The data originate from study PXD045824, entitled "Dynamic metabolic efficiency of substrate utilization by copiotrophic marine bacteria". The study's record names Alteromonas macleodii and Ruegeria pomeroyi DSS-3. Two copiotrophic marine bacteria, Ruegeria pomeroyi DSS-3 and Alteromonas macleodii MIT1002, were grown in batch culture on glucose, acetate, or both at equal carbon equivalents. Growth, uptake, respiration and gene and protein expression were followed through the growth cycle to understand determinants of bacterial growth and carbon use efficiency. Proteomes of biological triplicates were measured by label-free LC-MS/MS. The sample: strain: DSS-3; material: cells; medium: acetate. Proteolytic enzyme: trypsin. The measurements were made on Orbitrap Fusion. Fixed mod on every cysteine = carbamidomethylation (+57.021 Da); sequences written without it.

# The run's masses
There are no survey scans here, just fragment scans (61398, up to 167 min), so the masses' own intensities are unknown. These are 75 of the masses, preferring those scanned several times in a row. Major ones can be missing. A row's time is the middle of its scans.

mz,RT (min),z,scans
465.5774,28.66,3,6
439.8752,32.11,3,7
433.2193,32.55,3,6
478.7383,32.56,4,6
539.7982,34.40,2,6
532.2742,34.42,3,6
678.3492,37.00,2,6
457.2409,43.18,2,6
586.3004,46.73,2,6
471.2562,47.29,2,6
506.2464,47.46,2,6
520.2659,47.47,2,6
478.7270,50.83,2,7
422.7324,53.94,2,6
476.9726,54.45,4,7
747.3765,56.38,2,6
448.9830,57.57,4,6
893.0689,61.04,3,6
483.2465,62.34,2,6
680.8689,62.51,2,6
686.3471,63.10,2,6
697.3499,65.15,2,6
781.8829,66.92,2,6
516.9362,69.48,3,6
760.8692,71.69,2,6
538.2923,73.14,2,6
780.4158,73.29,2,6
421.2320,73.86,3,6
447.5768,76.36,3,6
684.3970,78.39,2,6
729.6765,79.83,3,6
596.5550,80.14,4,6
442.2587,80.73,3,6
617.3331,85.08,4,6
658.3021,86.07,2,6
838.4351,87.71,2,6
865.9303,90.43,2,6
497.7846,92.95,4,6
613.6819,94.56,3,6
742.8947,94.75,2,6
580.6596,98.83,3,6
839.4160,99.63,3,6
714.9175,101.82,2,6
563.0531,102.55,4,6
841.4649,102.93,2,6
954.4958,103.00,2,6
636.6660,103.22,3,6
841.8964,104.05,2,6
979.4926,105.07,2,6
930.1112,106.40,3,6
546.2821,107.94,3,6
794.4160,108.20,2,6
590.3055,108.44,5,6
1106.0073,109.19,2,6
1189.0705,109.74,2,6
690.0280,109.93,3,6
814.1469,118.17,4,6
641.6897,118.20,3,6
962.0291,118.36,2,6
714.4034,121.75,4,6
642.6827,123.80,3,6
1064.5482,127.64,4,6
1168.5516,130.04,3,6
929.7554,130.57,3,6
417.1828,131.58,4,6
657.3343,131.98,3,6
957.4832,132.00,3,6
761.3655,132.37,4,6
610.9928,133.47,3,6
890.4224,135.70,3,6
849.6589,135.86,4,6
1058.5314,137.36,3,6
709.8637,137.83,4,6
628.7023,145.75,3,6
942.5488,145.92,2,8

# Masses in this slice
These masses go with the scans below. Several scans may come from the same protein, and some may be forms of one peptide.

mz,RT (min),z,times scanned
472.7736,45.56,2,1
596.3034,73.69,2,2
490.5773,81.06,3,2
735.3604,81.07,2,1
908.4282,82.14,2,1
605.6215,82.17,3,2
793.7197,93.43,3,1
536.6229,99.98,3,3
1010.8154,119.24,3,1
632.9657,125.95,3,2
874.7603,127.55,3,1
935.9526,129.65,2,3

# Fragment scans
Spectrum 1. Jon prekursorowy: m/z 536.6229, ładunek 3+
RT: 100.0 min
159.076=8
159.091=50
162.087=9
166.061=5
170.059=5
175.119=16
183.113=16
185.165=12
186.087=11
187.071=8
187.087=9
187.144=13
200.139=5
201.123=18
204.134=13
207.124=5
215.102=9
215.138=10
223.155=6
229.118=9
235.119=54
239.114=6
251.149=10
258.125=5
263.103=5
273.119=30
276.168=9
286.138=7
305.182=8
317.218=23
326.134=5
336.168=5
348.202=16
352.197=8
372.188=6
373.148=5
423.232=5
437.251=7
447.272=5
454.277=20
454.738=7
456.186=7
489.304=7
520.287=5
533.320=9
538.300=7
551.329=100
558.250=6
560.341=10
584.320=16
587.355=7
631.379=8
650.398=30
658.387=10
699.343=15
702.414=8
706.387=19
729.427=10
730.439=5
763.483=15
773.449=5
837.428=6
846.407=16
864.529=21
Peak assignments:
204.134 y2 +GK
317.218 y3 +I
454.277 y4 +H
551.329 y5 +P
276.168 y5++
650.398 y6 +V
763.483 y7 +I
864.529 y8 +T
273.119 b3 +SGQ
372.188 b4 +V
558.250 b6 +DA
437.251 y4-NH3
159.076 int DA-CO
186.087 int GQ
187.071 int DA
187.144 int TI-CO
207.124 int PH-CO
215.102 int VD
215.138 int TI
223.155 int HI-CO
235.119 int PH
251.149 int HI
258.125 int AW
286.138 int VDA
348.202 int PHI
373.148 int DAW
447.272 int IVPH
159.091 imm W
Peptide: SGQVDAWTIVPHIGK - almost certain, 99%
Protein: Sulfonate ABC transporter, periplasmic sulfonate-binding protein (SPO3620, Q5LME3)

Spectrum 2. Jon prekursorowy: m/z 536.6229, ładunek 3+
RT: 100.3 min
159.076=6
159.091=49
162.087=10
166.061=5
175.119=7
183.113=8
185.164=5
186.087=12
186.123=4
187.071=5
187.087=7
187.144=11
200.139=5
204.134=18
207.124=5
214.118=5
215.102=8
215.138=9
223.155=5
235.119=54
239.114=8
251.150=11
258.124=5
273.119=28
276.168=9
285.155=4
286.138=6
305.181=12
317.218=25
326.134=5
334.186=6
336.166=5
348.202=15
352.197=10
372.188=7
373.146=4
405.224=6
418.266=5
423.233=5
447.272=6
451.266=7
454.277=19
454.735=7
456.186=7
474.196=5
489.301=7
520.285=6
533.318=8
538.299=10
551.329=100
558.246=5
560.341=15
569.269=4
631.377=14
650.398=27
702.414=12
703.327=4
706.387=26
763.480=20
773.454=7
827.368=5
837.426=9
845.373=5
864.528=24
The same precursor as scan 1 and at about the same time. Shared peaks include scan 1's y2, y3, y4, y5, y5++, y6, y7 and y8.
Peak assignments:
204.134 y2 +GK
317.218 y3 +I
454.277 y4 +H
551.329 y5 +P
276.168 y5++
650.398 y6 +V
763.480 y7 +I
864.528 y8 +T
273.119 b3 +SGQ
372.188 b4 +V
558.246 b6 +DA
845.373 b8 +WT
186.123 y2-H2O
827.368 b8-H2O
159.076 int DA-CO
186.087 int GQ
187.071 int DA
187.144 int TI-CO
207.124 int PH-CO
215.102 int VD
215.138 int TI
223.155 int HI-CO
235.119 int PH
251.150 int HI
258.124 int AW
285.155 int GQV
286.138 int VDA
334.186 int VPH
348.202 int PHI
405.224 int PHIG
447.272 int IVPH
474.196 int DAWT
159.091 imm W
Peptide: SGQVDAWTIVPHIGK - almost certain, 99%
Protein: Sulfonate ABC transporter, periplasmic sulfonate-binding protein (SPO3620, Q5LME3)

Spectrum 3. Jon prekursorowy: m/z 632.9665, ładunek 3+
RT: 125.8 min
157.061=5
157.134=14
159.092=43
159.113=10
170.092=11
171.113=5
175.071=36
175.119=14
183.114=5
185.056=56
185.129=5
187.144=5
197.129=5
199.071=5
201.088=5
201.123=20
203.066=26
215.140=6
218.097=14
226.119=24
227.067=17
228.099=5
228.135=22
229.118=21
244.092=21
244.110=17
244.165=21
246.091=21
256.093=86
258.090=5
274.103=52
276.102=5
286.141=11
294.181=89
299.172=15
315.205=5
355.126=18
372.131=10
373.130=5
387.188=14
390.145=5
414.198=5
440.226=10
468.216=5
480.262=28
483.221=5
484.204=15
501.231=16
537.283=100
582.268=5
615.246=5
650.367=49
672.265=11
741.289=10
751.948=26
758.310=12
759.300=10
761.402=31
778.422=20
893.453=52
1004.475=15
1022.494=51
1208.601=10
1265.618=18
Peak assignments:
294.181 y2 +FK
480.262 y3 +W
537.283 y4 +G
650.367 y5 +L
778.422 y6 +Q
893.453 y7 +D
1022.494 y8 +E
1208.601 y10 +SV
1265.618 y11 +G
203.066 b2 +DS
274.103 b3 +A
387.188 b4 +L
501.231 b5 +N
761.402 y6-NH3
1004.475 y8-H2O
185.056 b2-H2O
256.093 b3-H2O
483.221 b5-H2O
484.204 b5-NH3
615.246 b6-NH3
672.265 b7-NH3
758.310 b8-H2O
759.300 b8-NH3
175.071 a2
157.134 int AL-CO
171.113 int LG
185.129 int AL
201.123 int VE-CO
218.097 int NM-CO
228.135 int LN
229.118 int VE
244.092 int DQ
244.110 int GW
246.091 int NM
258.090 int MGS-H2O
276.102 int MGS
299.172 int ALN
390.145 int NMGS
414.198 int DQLG
159.092 imm W
Peptide: DSALNMGSVEDQLGWFK - almost certain, 99%
Protein: Sulfonate ABC transporter, periplasmic sulfonate-binding protein (SPO3620, Q5LME3)

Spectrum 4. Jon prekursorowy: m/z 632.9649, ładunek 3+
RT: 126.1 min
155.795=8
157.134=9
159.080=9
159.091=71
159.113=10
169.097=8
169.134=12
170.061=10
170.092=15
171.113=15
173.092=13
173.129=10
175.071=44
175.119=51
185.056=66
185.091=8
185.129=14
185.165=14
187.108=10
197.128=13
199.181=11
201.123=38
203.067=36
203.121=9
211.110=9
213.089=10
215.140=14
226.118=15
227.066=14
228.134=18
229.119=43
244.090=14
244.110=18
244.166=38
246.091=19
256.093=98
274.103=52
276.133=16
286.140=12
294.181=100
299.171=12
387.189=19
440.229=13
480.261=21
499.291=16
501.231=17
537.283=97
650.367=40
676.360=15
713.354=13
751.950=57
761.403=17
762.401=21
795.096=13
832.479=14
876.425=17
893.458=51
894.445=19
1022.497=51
The same precursor as scan 3 and at about the same time. The peaks in common include scan 3's b4, b5, y2, y3, y4, y5, y7 and y8.
Peak assignments:
294.181 y2 +FK
480.261 y3 +W
537.283 y4 +G
650.367 y5 +L
893.458 y7 +DQ
1022.497 y8 +E
203.067 b2 +DS
274.103 b3 +A
387.189 b4 +L
501.231 b5 +N
761.403 y6-NH3
876.425 y7-NH3
185.056 b2-H2O
256.093 b3-H2O
175.071 a2
157.134 int AL-CO
159.113 int SV-CO
169.097 int SV-H2O
171.113 int LG
185.129 int AL
187.108 int SV
201.123 int VE-CO
211.110 int VE-H2O
228.134 int LN
229.119 int VE
244.110 int GW
246.091 int NM
299.171 int ALN
159.091 imm W
Peptide: DSALNMGSVEDQLGWFK - almost certain, 99%
Protein: Sulfonate ABC transporter, periplasmic sulfonate-binding protein (SPO3620, Q5LME3)

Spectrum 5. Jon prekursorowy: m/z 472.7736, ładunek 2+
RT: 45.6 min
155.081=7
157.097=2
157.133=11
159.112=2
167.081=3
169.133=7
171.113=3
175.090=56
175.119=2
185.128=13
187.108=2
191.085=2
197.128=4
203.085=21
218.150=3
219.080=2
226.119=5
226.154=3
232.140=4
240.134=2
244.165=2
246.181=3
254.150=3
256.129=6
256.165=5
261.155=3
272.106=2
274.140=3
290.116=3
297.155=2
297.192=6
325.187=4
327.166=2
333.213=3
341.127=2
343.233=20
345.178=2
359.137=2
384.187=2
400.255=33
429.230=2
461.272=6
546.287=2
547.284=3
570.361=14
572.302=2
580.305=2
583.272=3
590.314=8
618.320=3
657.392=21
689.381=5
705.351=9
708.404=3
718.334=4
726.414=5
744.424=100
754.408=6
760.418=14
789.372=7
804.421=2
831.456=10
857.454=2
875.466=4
Peak assignments:
246.181 y2 +VK
333.213 y3 +S
461.272 y5 +GA
590.314 y6 +E
689.381 y7 +V
760.418 y8 +A
831.456 y9 +A
185.128 b2 +IA
256.165 b3 +A
572.302 y6-H2O
157.133 a2
Peptide: IAAVEGASVK - almost certain, 99%
Protein: Sulfonate ABC transporter, periplasmic sulfonate-binding protein (SPO3620, Q5LME3)
Looks chimeric with: AMSSVAGPVK (2+), giving b2 203.085, b3 290.116, y3 343.233, y4 400.255, y6 570.361, y7 657.392, y8 744.424, y9 875.466

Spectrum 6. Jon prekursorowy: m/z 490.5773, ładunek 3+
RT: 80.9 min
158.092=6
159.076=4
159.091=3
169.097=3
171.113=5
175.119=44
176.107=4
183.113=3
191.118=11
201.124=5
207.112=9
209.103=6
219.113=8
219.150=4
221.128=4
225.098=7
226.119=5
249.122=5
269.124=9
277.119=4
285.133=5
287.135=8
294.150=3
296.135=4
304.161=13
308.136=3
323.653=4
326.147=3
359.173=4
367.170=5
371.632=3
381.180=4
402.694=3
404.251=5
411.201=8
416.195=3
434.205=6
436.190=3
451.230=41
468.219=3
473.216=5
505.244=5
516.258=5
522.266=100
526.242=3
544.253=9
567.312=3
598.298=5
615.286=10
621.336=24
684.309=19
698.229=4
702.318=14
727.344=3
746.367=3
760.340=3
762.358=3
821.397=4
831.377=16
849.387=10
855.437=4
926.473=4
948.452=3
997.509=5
Peak assignments:
175.119 y1 +R
304.161 y2 +E
451.230 y3 +F
226.119 y3++
522.266 y4 +A
621.336 y5 +V
855.437 y7 +SF
926.473 y8 +A
997.509 y9 +A
249.122 b2 +FT
473.216 b4 +SH
544.253 b5 +A
615.286 b6 +A
702.318 b7 +S
849.387 b8 +F
948.452 b9 +V
158.092 y1-NH3
287.135 y2-NH3
434.205 y3-NH3
505.244 y4-NH3
526.242 b5-H2O
684.309 b7-H2O
831.377 b8-H2O
416.195 b8-H2O++
221.128 a2
516.258 a5
821.397 a8
159.076 int AS
171.113 int VA
191.118 int AF-CO
209.103 int HA
219.113 int AF
225.098 int SH
277.119 int FE
296.135 int SHA
308.136 int TSH-H2O
326.147 int TSH
367.170 int SHAA
Peptide: FTSHAASFVAFER - almost certain, 99%
Protein: Sulfonate ABC transporter, periplasmic sulfonate-binding protein (SPO3620, Q5LME3)

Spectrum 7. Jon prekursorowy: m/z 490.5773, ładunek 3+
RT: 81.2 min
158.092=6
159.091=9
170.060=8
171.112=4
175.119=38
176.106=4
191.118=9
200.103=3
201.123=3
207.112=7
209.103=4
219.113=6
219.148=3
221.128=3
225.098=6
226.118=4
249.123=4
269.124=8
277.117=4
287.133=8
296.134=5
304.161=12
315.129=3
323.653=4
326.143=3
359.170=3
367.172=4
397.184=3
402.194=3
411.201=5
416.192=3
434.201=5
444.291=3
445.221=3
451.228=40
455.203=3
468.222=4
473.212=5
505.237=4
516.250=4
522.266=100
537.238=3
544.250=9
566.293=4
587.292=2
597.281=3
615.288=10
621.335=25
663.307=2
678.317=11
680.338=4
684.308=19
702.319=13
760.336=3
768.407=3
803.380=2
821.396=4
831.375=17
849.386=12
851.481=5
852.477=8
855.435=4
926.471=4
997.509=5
The same precursor as scan 6 and at about the same time. The peaks in common include that scan's y2, y3, y3++, y4, y5, y7, y8 and y9.
Peak assignments:
175.119 y1 +R
304.161 y2 +E
451.228 y3 +F
226.118 y3++
522.266 y4 +A
621.335 y5 +V
768.407 y6 +F
855.435 y7 +S
926.471 y8 +A
997.509 y9 +A
249.123 b2 +FT
473.212 b4 +SH
544.250 b5 +A
615.288 b6 +A
702.319 b7 +S
849.386 b8 +F
158.092 y1-NH3
287.133 y2-NH3
434.201 y3-NH3
505.237 y4-NH3
455.203 b4-H2O
597.281 b6-H2O
684.308 b7-H2O
831.375 b8-H2O
416.192 b8-H2O++
221.128 a2
445.221 a4
587.292 a6
821.396 a8
171.112 int VA
191.118 int AF-CO
209.103 int HA
219.113 int AF
225.098 int SH
277.117 int FE
296.134 int SHA
326.143 int TSH
367.172 int SHAA
397.184 int TSHA
Peptide: FTSHAASFVAFER - almost certain, 99%
Protein: Sulfonate ABC transporter, periplasmic sulfonate-binding protein (SPO3620, Q5LME3)

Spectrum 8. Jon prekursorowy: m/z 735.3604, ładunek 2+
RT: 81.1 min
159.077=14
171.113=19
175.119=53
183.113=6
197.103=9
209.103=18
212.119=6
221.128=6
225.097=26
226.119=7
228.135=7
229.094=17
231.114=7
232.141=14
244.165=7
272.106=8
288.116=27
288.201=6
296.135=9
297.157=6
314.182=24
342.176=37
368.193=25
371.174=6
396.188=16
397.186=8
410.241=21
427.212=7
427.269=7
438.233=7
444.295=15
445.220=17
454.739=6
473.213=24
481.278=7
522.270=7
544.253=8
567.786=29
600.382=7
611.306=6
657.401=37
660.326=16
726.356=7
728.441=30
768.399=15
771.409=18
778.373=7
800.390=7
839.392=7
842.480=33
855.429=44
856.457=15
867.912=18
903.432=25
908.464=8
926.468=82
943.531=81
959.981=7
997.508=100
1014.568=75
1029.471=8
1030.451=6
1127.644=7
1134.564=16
The same neutral mass as scan 6, at another charge and at about the same time. The peaks in common include scan 6's b4, b5, y1, y4, y7, y8 and y9.
Peak assignments:
175.119 y1 +R
522.270 y4 +AFE
768.399 y6 +FV
855.429 y7 +S
926.468 y8 +A
997.508 y9 +A
1134.564 y10 +H
567.786 y10++
611.306 y11++ +S
473.213 b4
544.253 b5 +A
908.464 y8-H2O
454.739 y8-H2O++
231.114 b2-H2O
221.128 a2
445.220 a4
726.356 p-H2O++
296.135 int SHA
Peptide: FTSHAASFVAFER - almost certain, 99%
Protein: Sulfonate ABC transporter, periplasmic sulfonate-binding protein (SPO3620, Q5LME3)
Looks chimeric with: IGGNLATNAGGVGVLR (2+), giving b2 171.113, b3 228.135, y2 288.201, b4 342.176, y4 444.295, y6 600.382, y7 657.401, y8 728.441, y9 842.480, y10 943.531, y11 1014.568, y12 1127.644

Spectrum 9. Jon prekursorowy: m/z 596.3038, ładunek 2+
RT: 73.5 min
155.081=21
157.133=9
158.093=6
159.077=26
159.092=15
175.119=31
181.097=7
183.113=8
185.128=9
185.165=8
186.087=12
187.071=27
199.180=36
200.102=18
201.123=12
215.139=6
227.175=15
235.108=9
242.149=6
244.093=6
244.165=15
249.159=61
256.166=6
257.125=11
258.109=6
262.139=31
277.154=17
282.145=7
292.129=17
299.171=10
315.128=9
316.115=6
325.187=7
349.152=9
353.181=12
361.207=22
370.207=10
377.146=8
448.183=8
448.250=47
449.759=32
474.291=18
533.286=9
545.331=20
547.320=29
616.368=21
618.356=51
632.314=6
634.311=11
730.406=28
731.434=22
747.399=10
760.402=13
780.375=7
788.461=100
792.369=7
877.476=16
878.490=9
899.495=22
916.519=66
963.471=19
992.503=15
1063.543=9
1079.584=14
Peak assignments:
262.139 y2 +DK
361.207 y3 +V
474.291 y4 +L
545.331 y5 +A
616.368 y6 +A
730.406 y7 +N
877.476 y8 +F
992.503 y9 +D
1063.543 y10 +A
200.102 b3 +GAA
315.128 b4 +D
Peptide: GAADFNAALVDK - almost certain, 99%
Protein: Sulfonate ABC transporter, periplasmic sulfonate-binding protein (SPO3620, Q5LME3)
Looks chimeric with: IYQGLAVSVSR (2+), giving y1 175.119, b2 277.154, y4 448.250, y5 547.320, y6 618.356, y8 788.461, y9 916.519, y10 1079.584

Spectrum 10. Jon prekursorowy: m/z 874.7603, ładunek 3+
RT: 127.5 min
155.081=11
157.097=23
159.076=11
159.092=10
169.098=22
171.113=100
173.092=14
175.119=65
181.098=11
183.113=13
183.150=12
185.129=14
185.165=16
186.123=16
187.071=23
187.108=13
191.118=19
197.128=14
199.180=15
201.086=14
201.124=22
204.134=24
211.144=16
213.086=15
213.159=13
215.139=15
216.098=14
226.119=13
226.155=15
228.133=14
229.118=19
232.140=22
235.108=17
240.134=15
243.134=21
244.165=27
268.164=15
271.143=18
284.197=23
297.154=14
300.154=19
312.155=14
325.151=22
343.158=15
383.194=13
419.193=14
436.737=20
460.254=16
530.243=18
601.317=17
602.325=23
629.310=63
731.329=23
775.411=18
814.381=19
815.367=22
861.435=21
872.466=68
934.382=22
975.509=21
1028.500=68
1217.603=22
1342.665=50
Peak assignments:
175.119 y1 +R
232.140 y2 +G
460.254 y4 +LD
602.325 y6 +AA
861.435 y9 +TSA
1217.603 y13
171.113 b2 +GI
343.158 b4 +DG
325.151 b4-H2O
300.154 int ALD
Peptide: GIDGQMILASNAAYDAGLTSAAALDGR - highly likely, 90%
Protein: Sulfonate ABC transporter, periplasmic sulfonate-binding protein (SPO3620, Q5LME3)

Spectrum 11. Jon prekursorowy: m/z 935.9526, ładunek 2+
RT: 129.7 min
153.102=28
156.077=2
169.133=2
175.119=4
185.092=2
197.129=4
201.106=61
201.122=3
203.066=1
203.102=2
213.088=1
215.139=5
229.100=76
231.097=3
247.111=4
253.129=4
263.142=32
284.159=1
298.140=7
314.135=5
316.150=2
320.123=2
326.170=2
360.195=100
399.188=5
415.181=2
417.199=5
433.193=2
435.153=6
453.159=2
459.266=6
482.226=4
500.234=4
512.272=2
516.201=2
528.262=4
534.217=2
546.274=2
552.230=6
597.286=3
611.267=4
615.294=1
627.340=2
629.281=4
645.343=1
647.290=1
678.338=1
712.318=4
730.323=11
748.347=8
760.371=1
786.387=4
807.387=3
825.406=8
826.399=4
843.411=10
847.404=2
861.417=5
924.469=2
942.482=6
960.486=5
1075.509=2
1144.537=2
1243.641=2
Peak assignments:
263.142 y2 +MI
360.195 y3 +P
459.266 y4 +V
203.066 b2 +DS
316.150 b3 +I
417.199 b4 +T
647.290 b6 +TE
748.347 b7 +T
861.417 b8 +L
960.486 b9 +V
1075.509 b10 +D
298.140 b3-H2O
399.188 b4-H2O
500.234 b5-H2O
629.281 b6-H2O
730.323 b7-H2O
843.411 b8-H2O
942.482 b9-H2O
1144.537 b11-H2O
169.133 int VP-CO
185.092 int TT-H2O
197.129 int VP
201.106 int PM-CO
201.122 int SI
203.102 int TT
213.088 int TE-H2O
215.139 int IT
229.100 int PM
231.097 int TE
433.193 int TTET
453.159 int DSSY
Peptide: DSITTETLVDSSYVPMI - almost certain, 99%
Protein: Sulfonate ABC transporter, periplasmic sulfonate-binding protein (SPO3620, Q5LME3)

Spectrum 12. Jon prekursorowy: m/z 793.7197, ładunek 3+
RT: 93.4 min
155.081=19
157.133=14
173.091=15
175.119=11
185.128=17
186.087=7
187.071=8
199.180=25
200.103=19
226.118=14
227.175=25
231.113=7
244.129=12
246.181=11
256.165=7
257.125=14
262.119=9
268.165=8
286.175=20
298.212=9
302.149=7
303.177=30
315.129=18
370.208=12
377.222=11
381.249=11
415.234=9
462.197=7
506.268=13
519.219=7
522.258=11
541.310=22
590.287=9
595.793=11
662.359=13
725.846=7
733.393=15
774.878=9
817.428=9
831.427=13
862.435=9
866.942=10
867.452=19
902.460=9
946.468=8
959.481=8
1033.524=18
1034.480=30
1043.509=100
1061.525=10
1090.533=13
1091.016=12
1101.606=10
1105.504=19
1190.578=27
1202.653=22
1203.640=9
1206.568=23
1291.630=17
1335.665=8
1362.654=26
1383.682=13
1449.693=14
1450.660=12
Relative to scan 9, this peptide measures about 1187.54 Da heavier. The peaks in common include that scan's b3 and b4. Shifted by that mass: scan 9's y2 to 1449.693 (y14 here).
Peak assignments:
246.181 y2 +VK
377.222 y3 +M
506.268 y4 +E
662.359 y6 +GV
733.393 y7 +A
862.435 y8 +E
1034.480 y10 +GD
1105.504 y11 +A
1206.568 y12 +T
1449.693 y14 +DK
774.878 y15++ +V
831.427 y16++ +L
866.942 y17++ +A
902.460 y18++ +A
959.481 y19++ +N
1090.533 y21++ +DF
200.103 b3 +GAA
315.129 b4 +D
462.197 b5 +F
256.165 int AAL
257.125 int NAA
370.208 int NAAL
Peptide: GAADFNAALVDKTAGDEAGVEMVK - almost certain, 99%
Protein: Sulfonate ABC transporter, periplasmic sulfonate-binding protein (SPO3620, Q5LME3)

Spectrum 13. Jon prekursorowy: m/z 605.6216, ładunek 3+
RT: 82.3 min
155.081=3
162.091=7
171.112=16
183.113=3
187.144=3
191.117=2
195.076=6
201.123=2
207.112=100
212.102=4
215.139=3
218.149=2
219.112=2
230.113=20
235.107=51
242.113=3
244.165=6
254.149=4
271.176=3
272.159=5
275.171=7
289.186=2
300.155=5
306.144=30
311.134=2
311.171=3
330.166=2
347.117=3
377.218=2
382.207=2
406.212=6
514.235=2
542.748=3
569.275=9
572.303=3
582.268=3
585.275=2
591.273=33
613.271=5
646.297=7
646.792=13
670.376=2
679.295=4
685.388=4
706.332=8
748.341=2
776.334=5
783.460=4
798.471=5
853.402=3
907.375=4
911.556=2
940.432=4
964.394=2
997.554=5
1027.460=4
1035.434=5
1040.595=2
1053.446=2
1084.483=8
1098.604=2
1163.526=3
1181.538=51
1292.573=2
Peak assignments:
218.149 y2 +AK
275.171 y3 +G
406.212 y4 +M
569.275 y5 +Y
706.332 y6 +H
853.402 y7 +F
940.432 y8 +S
1027.460 y9 +S
514.235 y9++
1084.483 y10 +G
542.748 y10++
1181.538 y11 +P
591.273 y11++
235.107 b2 +SF
306.144 b3 +A
201.123 y2-NH3
1163.526 y11-H2O
582.268 y11-H2O++
1292.573 y12-NH3
646.297 y12-H2O++
646.792 y12-NH3++
207.112 a2
155.081 int PG
171.112 int AV
191.117 int FA-CO
212.102 int TQ-H2O
219.112 int FA
230.113 int TQ
242.113 int PGS
254.149 int AVT-H2O
272.159 int AVT
613.271 int PGSSFH
Peptide: SFAVTQPGSSFHYMGAK - almost certain, 99%
Protein: Sulfonate ABC transporter, periplasmic sulfonate-binding protein (SPO3620, Q5LME3)

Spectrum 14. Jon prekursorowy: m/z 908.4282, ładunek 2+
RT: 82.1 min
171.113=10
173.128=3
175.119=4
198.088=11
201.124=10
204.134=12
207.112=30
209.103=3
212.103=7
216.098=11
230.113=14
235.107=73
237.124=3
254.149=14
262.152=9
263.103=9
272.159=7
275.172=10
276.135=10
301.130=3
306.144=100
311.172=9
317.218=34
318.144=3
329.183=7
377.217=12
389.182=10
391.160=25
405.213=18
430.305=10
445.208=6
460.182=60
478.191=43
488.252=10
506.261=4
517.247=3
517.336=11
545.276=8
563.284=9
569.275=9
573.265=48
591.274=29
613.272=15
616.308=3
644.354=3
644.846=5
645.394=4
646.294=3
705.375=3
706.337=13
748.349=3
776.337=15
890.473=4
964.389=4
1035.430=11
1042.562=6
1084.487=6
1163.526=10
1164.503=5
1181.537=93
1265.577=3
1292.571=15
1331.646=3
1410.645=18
Peak assignments:
275.172 y3 +GAK
569.275 y5 +YM
706.337 y6 +H
1084.487 y10
1181.537 y11 +P
591.274 y11++
1410.645 y13 +TQ
235.107 b2 +SF
306.144 b3 +A
405.213 b4 +V
506.261 b5 +T
201.124 y2-NH3
389.182 y4-NH3
1163.526 y11-H2O
1164.503 y11-NH3
1292.571 y12-NH3
646.294 y12-H2O++
488.252 b5-H2O
616.308 b6-H2O
207.112 a2
377.217 a4
171.113 int AV
212.103 int TQ-H2O
230.113 int TQ
254.149 int AVT-H2O
272.159 int AVT
301.130 int HY
311.172 int VTQ-H2O
329.183 int VTQ
613.272 int PGSSFH
Peptide: SFAVTQPGSSFHYMGAK at M+1 - almost certain, 99%
Protein: Sulfonate ABC transporter, periplasmic sulfonate-binding protein (SPO3620, Q5LME3)

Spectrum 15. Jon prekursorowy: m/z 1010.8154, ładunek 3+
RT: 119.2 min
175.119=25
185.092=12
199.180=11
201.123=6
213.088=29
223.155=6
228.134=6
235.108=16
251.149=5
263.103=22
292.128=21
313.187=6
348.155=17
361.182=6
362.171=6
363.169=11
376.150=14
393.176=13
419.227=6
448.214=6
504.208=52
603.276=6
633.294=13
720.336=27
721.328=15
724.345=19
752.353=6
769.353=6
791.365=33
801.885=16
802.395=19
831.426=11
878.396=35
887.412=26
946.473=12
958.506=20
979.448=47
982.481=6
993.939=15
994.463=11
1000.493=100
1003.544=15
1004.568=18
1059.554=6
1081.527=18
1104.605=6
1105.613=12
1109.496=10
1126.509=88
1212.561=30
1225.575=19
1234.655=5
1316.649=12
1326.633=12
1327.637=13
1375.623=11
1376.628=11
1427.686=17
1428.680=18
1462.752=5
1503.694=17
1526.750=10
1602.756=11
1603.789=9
Peak assignments:
175.119 y1 +R
361.182 y3 +GE
448.214 y4 +S
633.294 y6 +NA
720.336 y7 +S
791.365 y8 +A
878.396 y9 +S
979.448 y10 +T
1126.509 y11 +F
1225.575 y12 +V
1326.633 y13 +T
1427.686 y14 +T
1526.750 y15 +V
251.149 b2 +HI
724.345 b7
887.412 b8 +Y
1000.493 b9 +L
1212.561 b11 +PD
1375.623 b12 +Y
1503.694 b13 +Q
752.353 b13++
1602.756 b14 +V
801.885 b14++
1109.496 y11-NH3
982.481 b9-H2O
223.155 a2
185.092 int PD-CO
201.123 int VT
213.088 int PD
228.134 int QV
292.128 int YQ
376.150 int PDY
504.208 int PDYQ
603.276 int PDYQV
1327.637 y13 isotope
1376.628 b12 isotope
1428.680 y14 isotope
Peptide: HIGMVADYLPDYQVTTVFTSASNASGER at M+1 - almost certain, 99%
Protein: Sulfonate ABC transporter, periplasmic sulfonate-binding protein (SPO3620, Q5LME3)

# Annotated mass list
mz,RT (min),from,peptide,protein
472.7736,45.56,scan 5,IAAVEGASVK,"Sulfonate ABC transporter, periplasmic sulfonate-binding protein (Q5LME3)"
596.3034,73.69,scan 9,GAADFNAALVDK,"Sulfonate ABC transporter, periplasmic sulfonate-binding protein (Q5LME3)"
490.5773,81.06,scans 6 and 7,FTSHAASFVAFER,"Sulfonate ABC transporter, periplasmic sulfonate-binding protein (Q5LME3)"
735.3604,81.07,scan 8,FTSHAASFVAFER,"Sulfonate ABC transporter, periplasmic sulfonate-binding protein (Q5LME3)"
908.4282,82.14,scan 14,SFAVTQPGSSFHYMGAK at M+1,"Sulfonate ABC transporter, periplasmic sulfonate-binding protein (Q5LME3)"
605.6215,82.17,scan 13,SFAVTQPGSSFHYMGAK,"Sulfonate ABC transporter, periplasmic sulfonate-binding protein (Q5LME3)"
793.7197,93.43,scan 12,GAADFNAALVDKTAGDEAGVEMVK,"Sulfonate ABC transporter, periplasmic sulfonate-binding protein (Q5LME3)"
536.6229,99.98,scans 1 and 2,SGQVDAWTIVPHIGK,"Sulfonate ABC transporter, periplasmic sulfonate-binding protein (Q5LME3)"
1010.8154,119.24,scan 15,HIGMVADYLPDYQVTTVFTSASNASGER at M+1,"Sulfonate ABC transporter, periplasmic sulfonate-binding protein (Q5LME3)"
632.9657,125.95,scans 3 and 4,DSALNMGSVEDQLGWFK,"Sulfonate ABC transporter, periplasmic sulfonate-binding protein (Q5LME3)"
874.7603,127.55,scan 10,GIDGQMILASNAAYDAGLTSAAALDGR,"Sulfonate ABC transporter, periplasmic sulfonate-binding protein (Q5LME3)"
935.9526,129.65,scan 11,DSITTETLVDSSYVPMI,"Sulfonate ABC transporter, periplasmic sulfonate-binding protein (Q5LME3)"

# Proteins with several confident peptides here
- Scans 1, 2, 3, 4, 5, 6, 7, 8, 9, 10, 11, 12, 13, 14 and 15: 10 peptides of Sulfonate ABC transporter, periplasmic sulfonate-binding protein (SPO3620, Q5LME3). These scans cover residues 40-52, 114-167, 183-197, 207-234, 247-270, 299-315 and 322-338 of its 338 residues.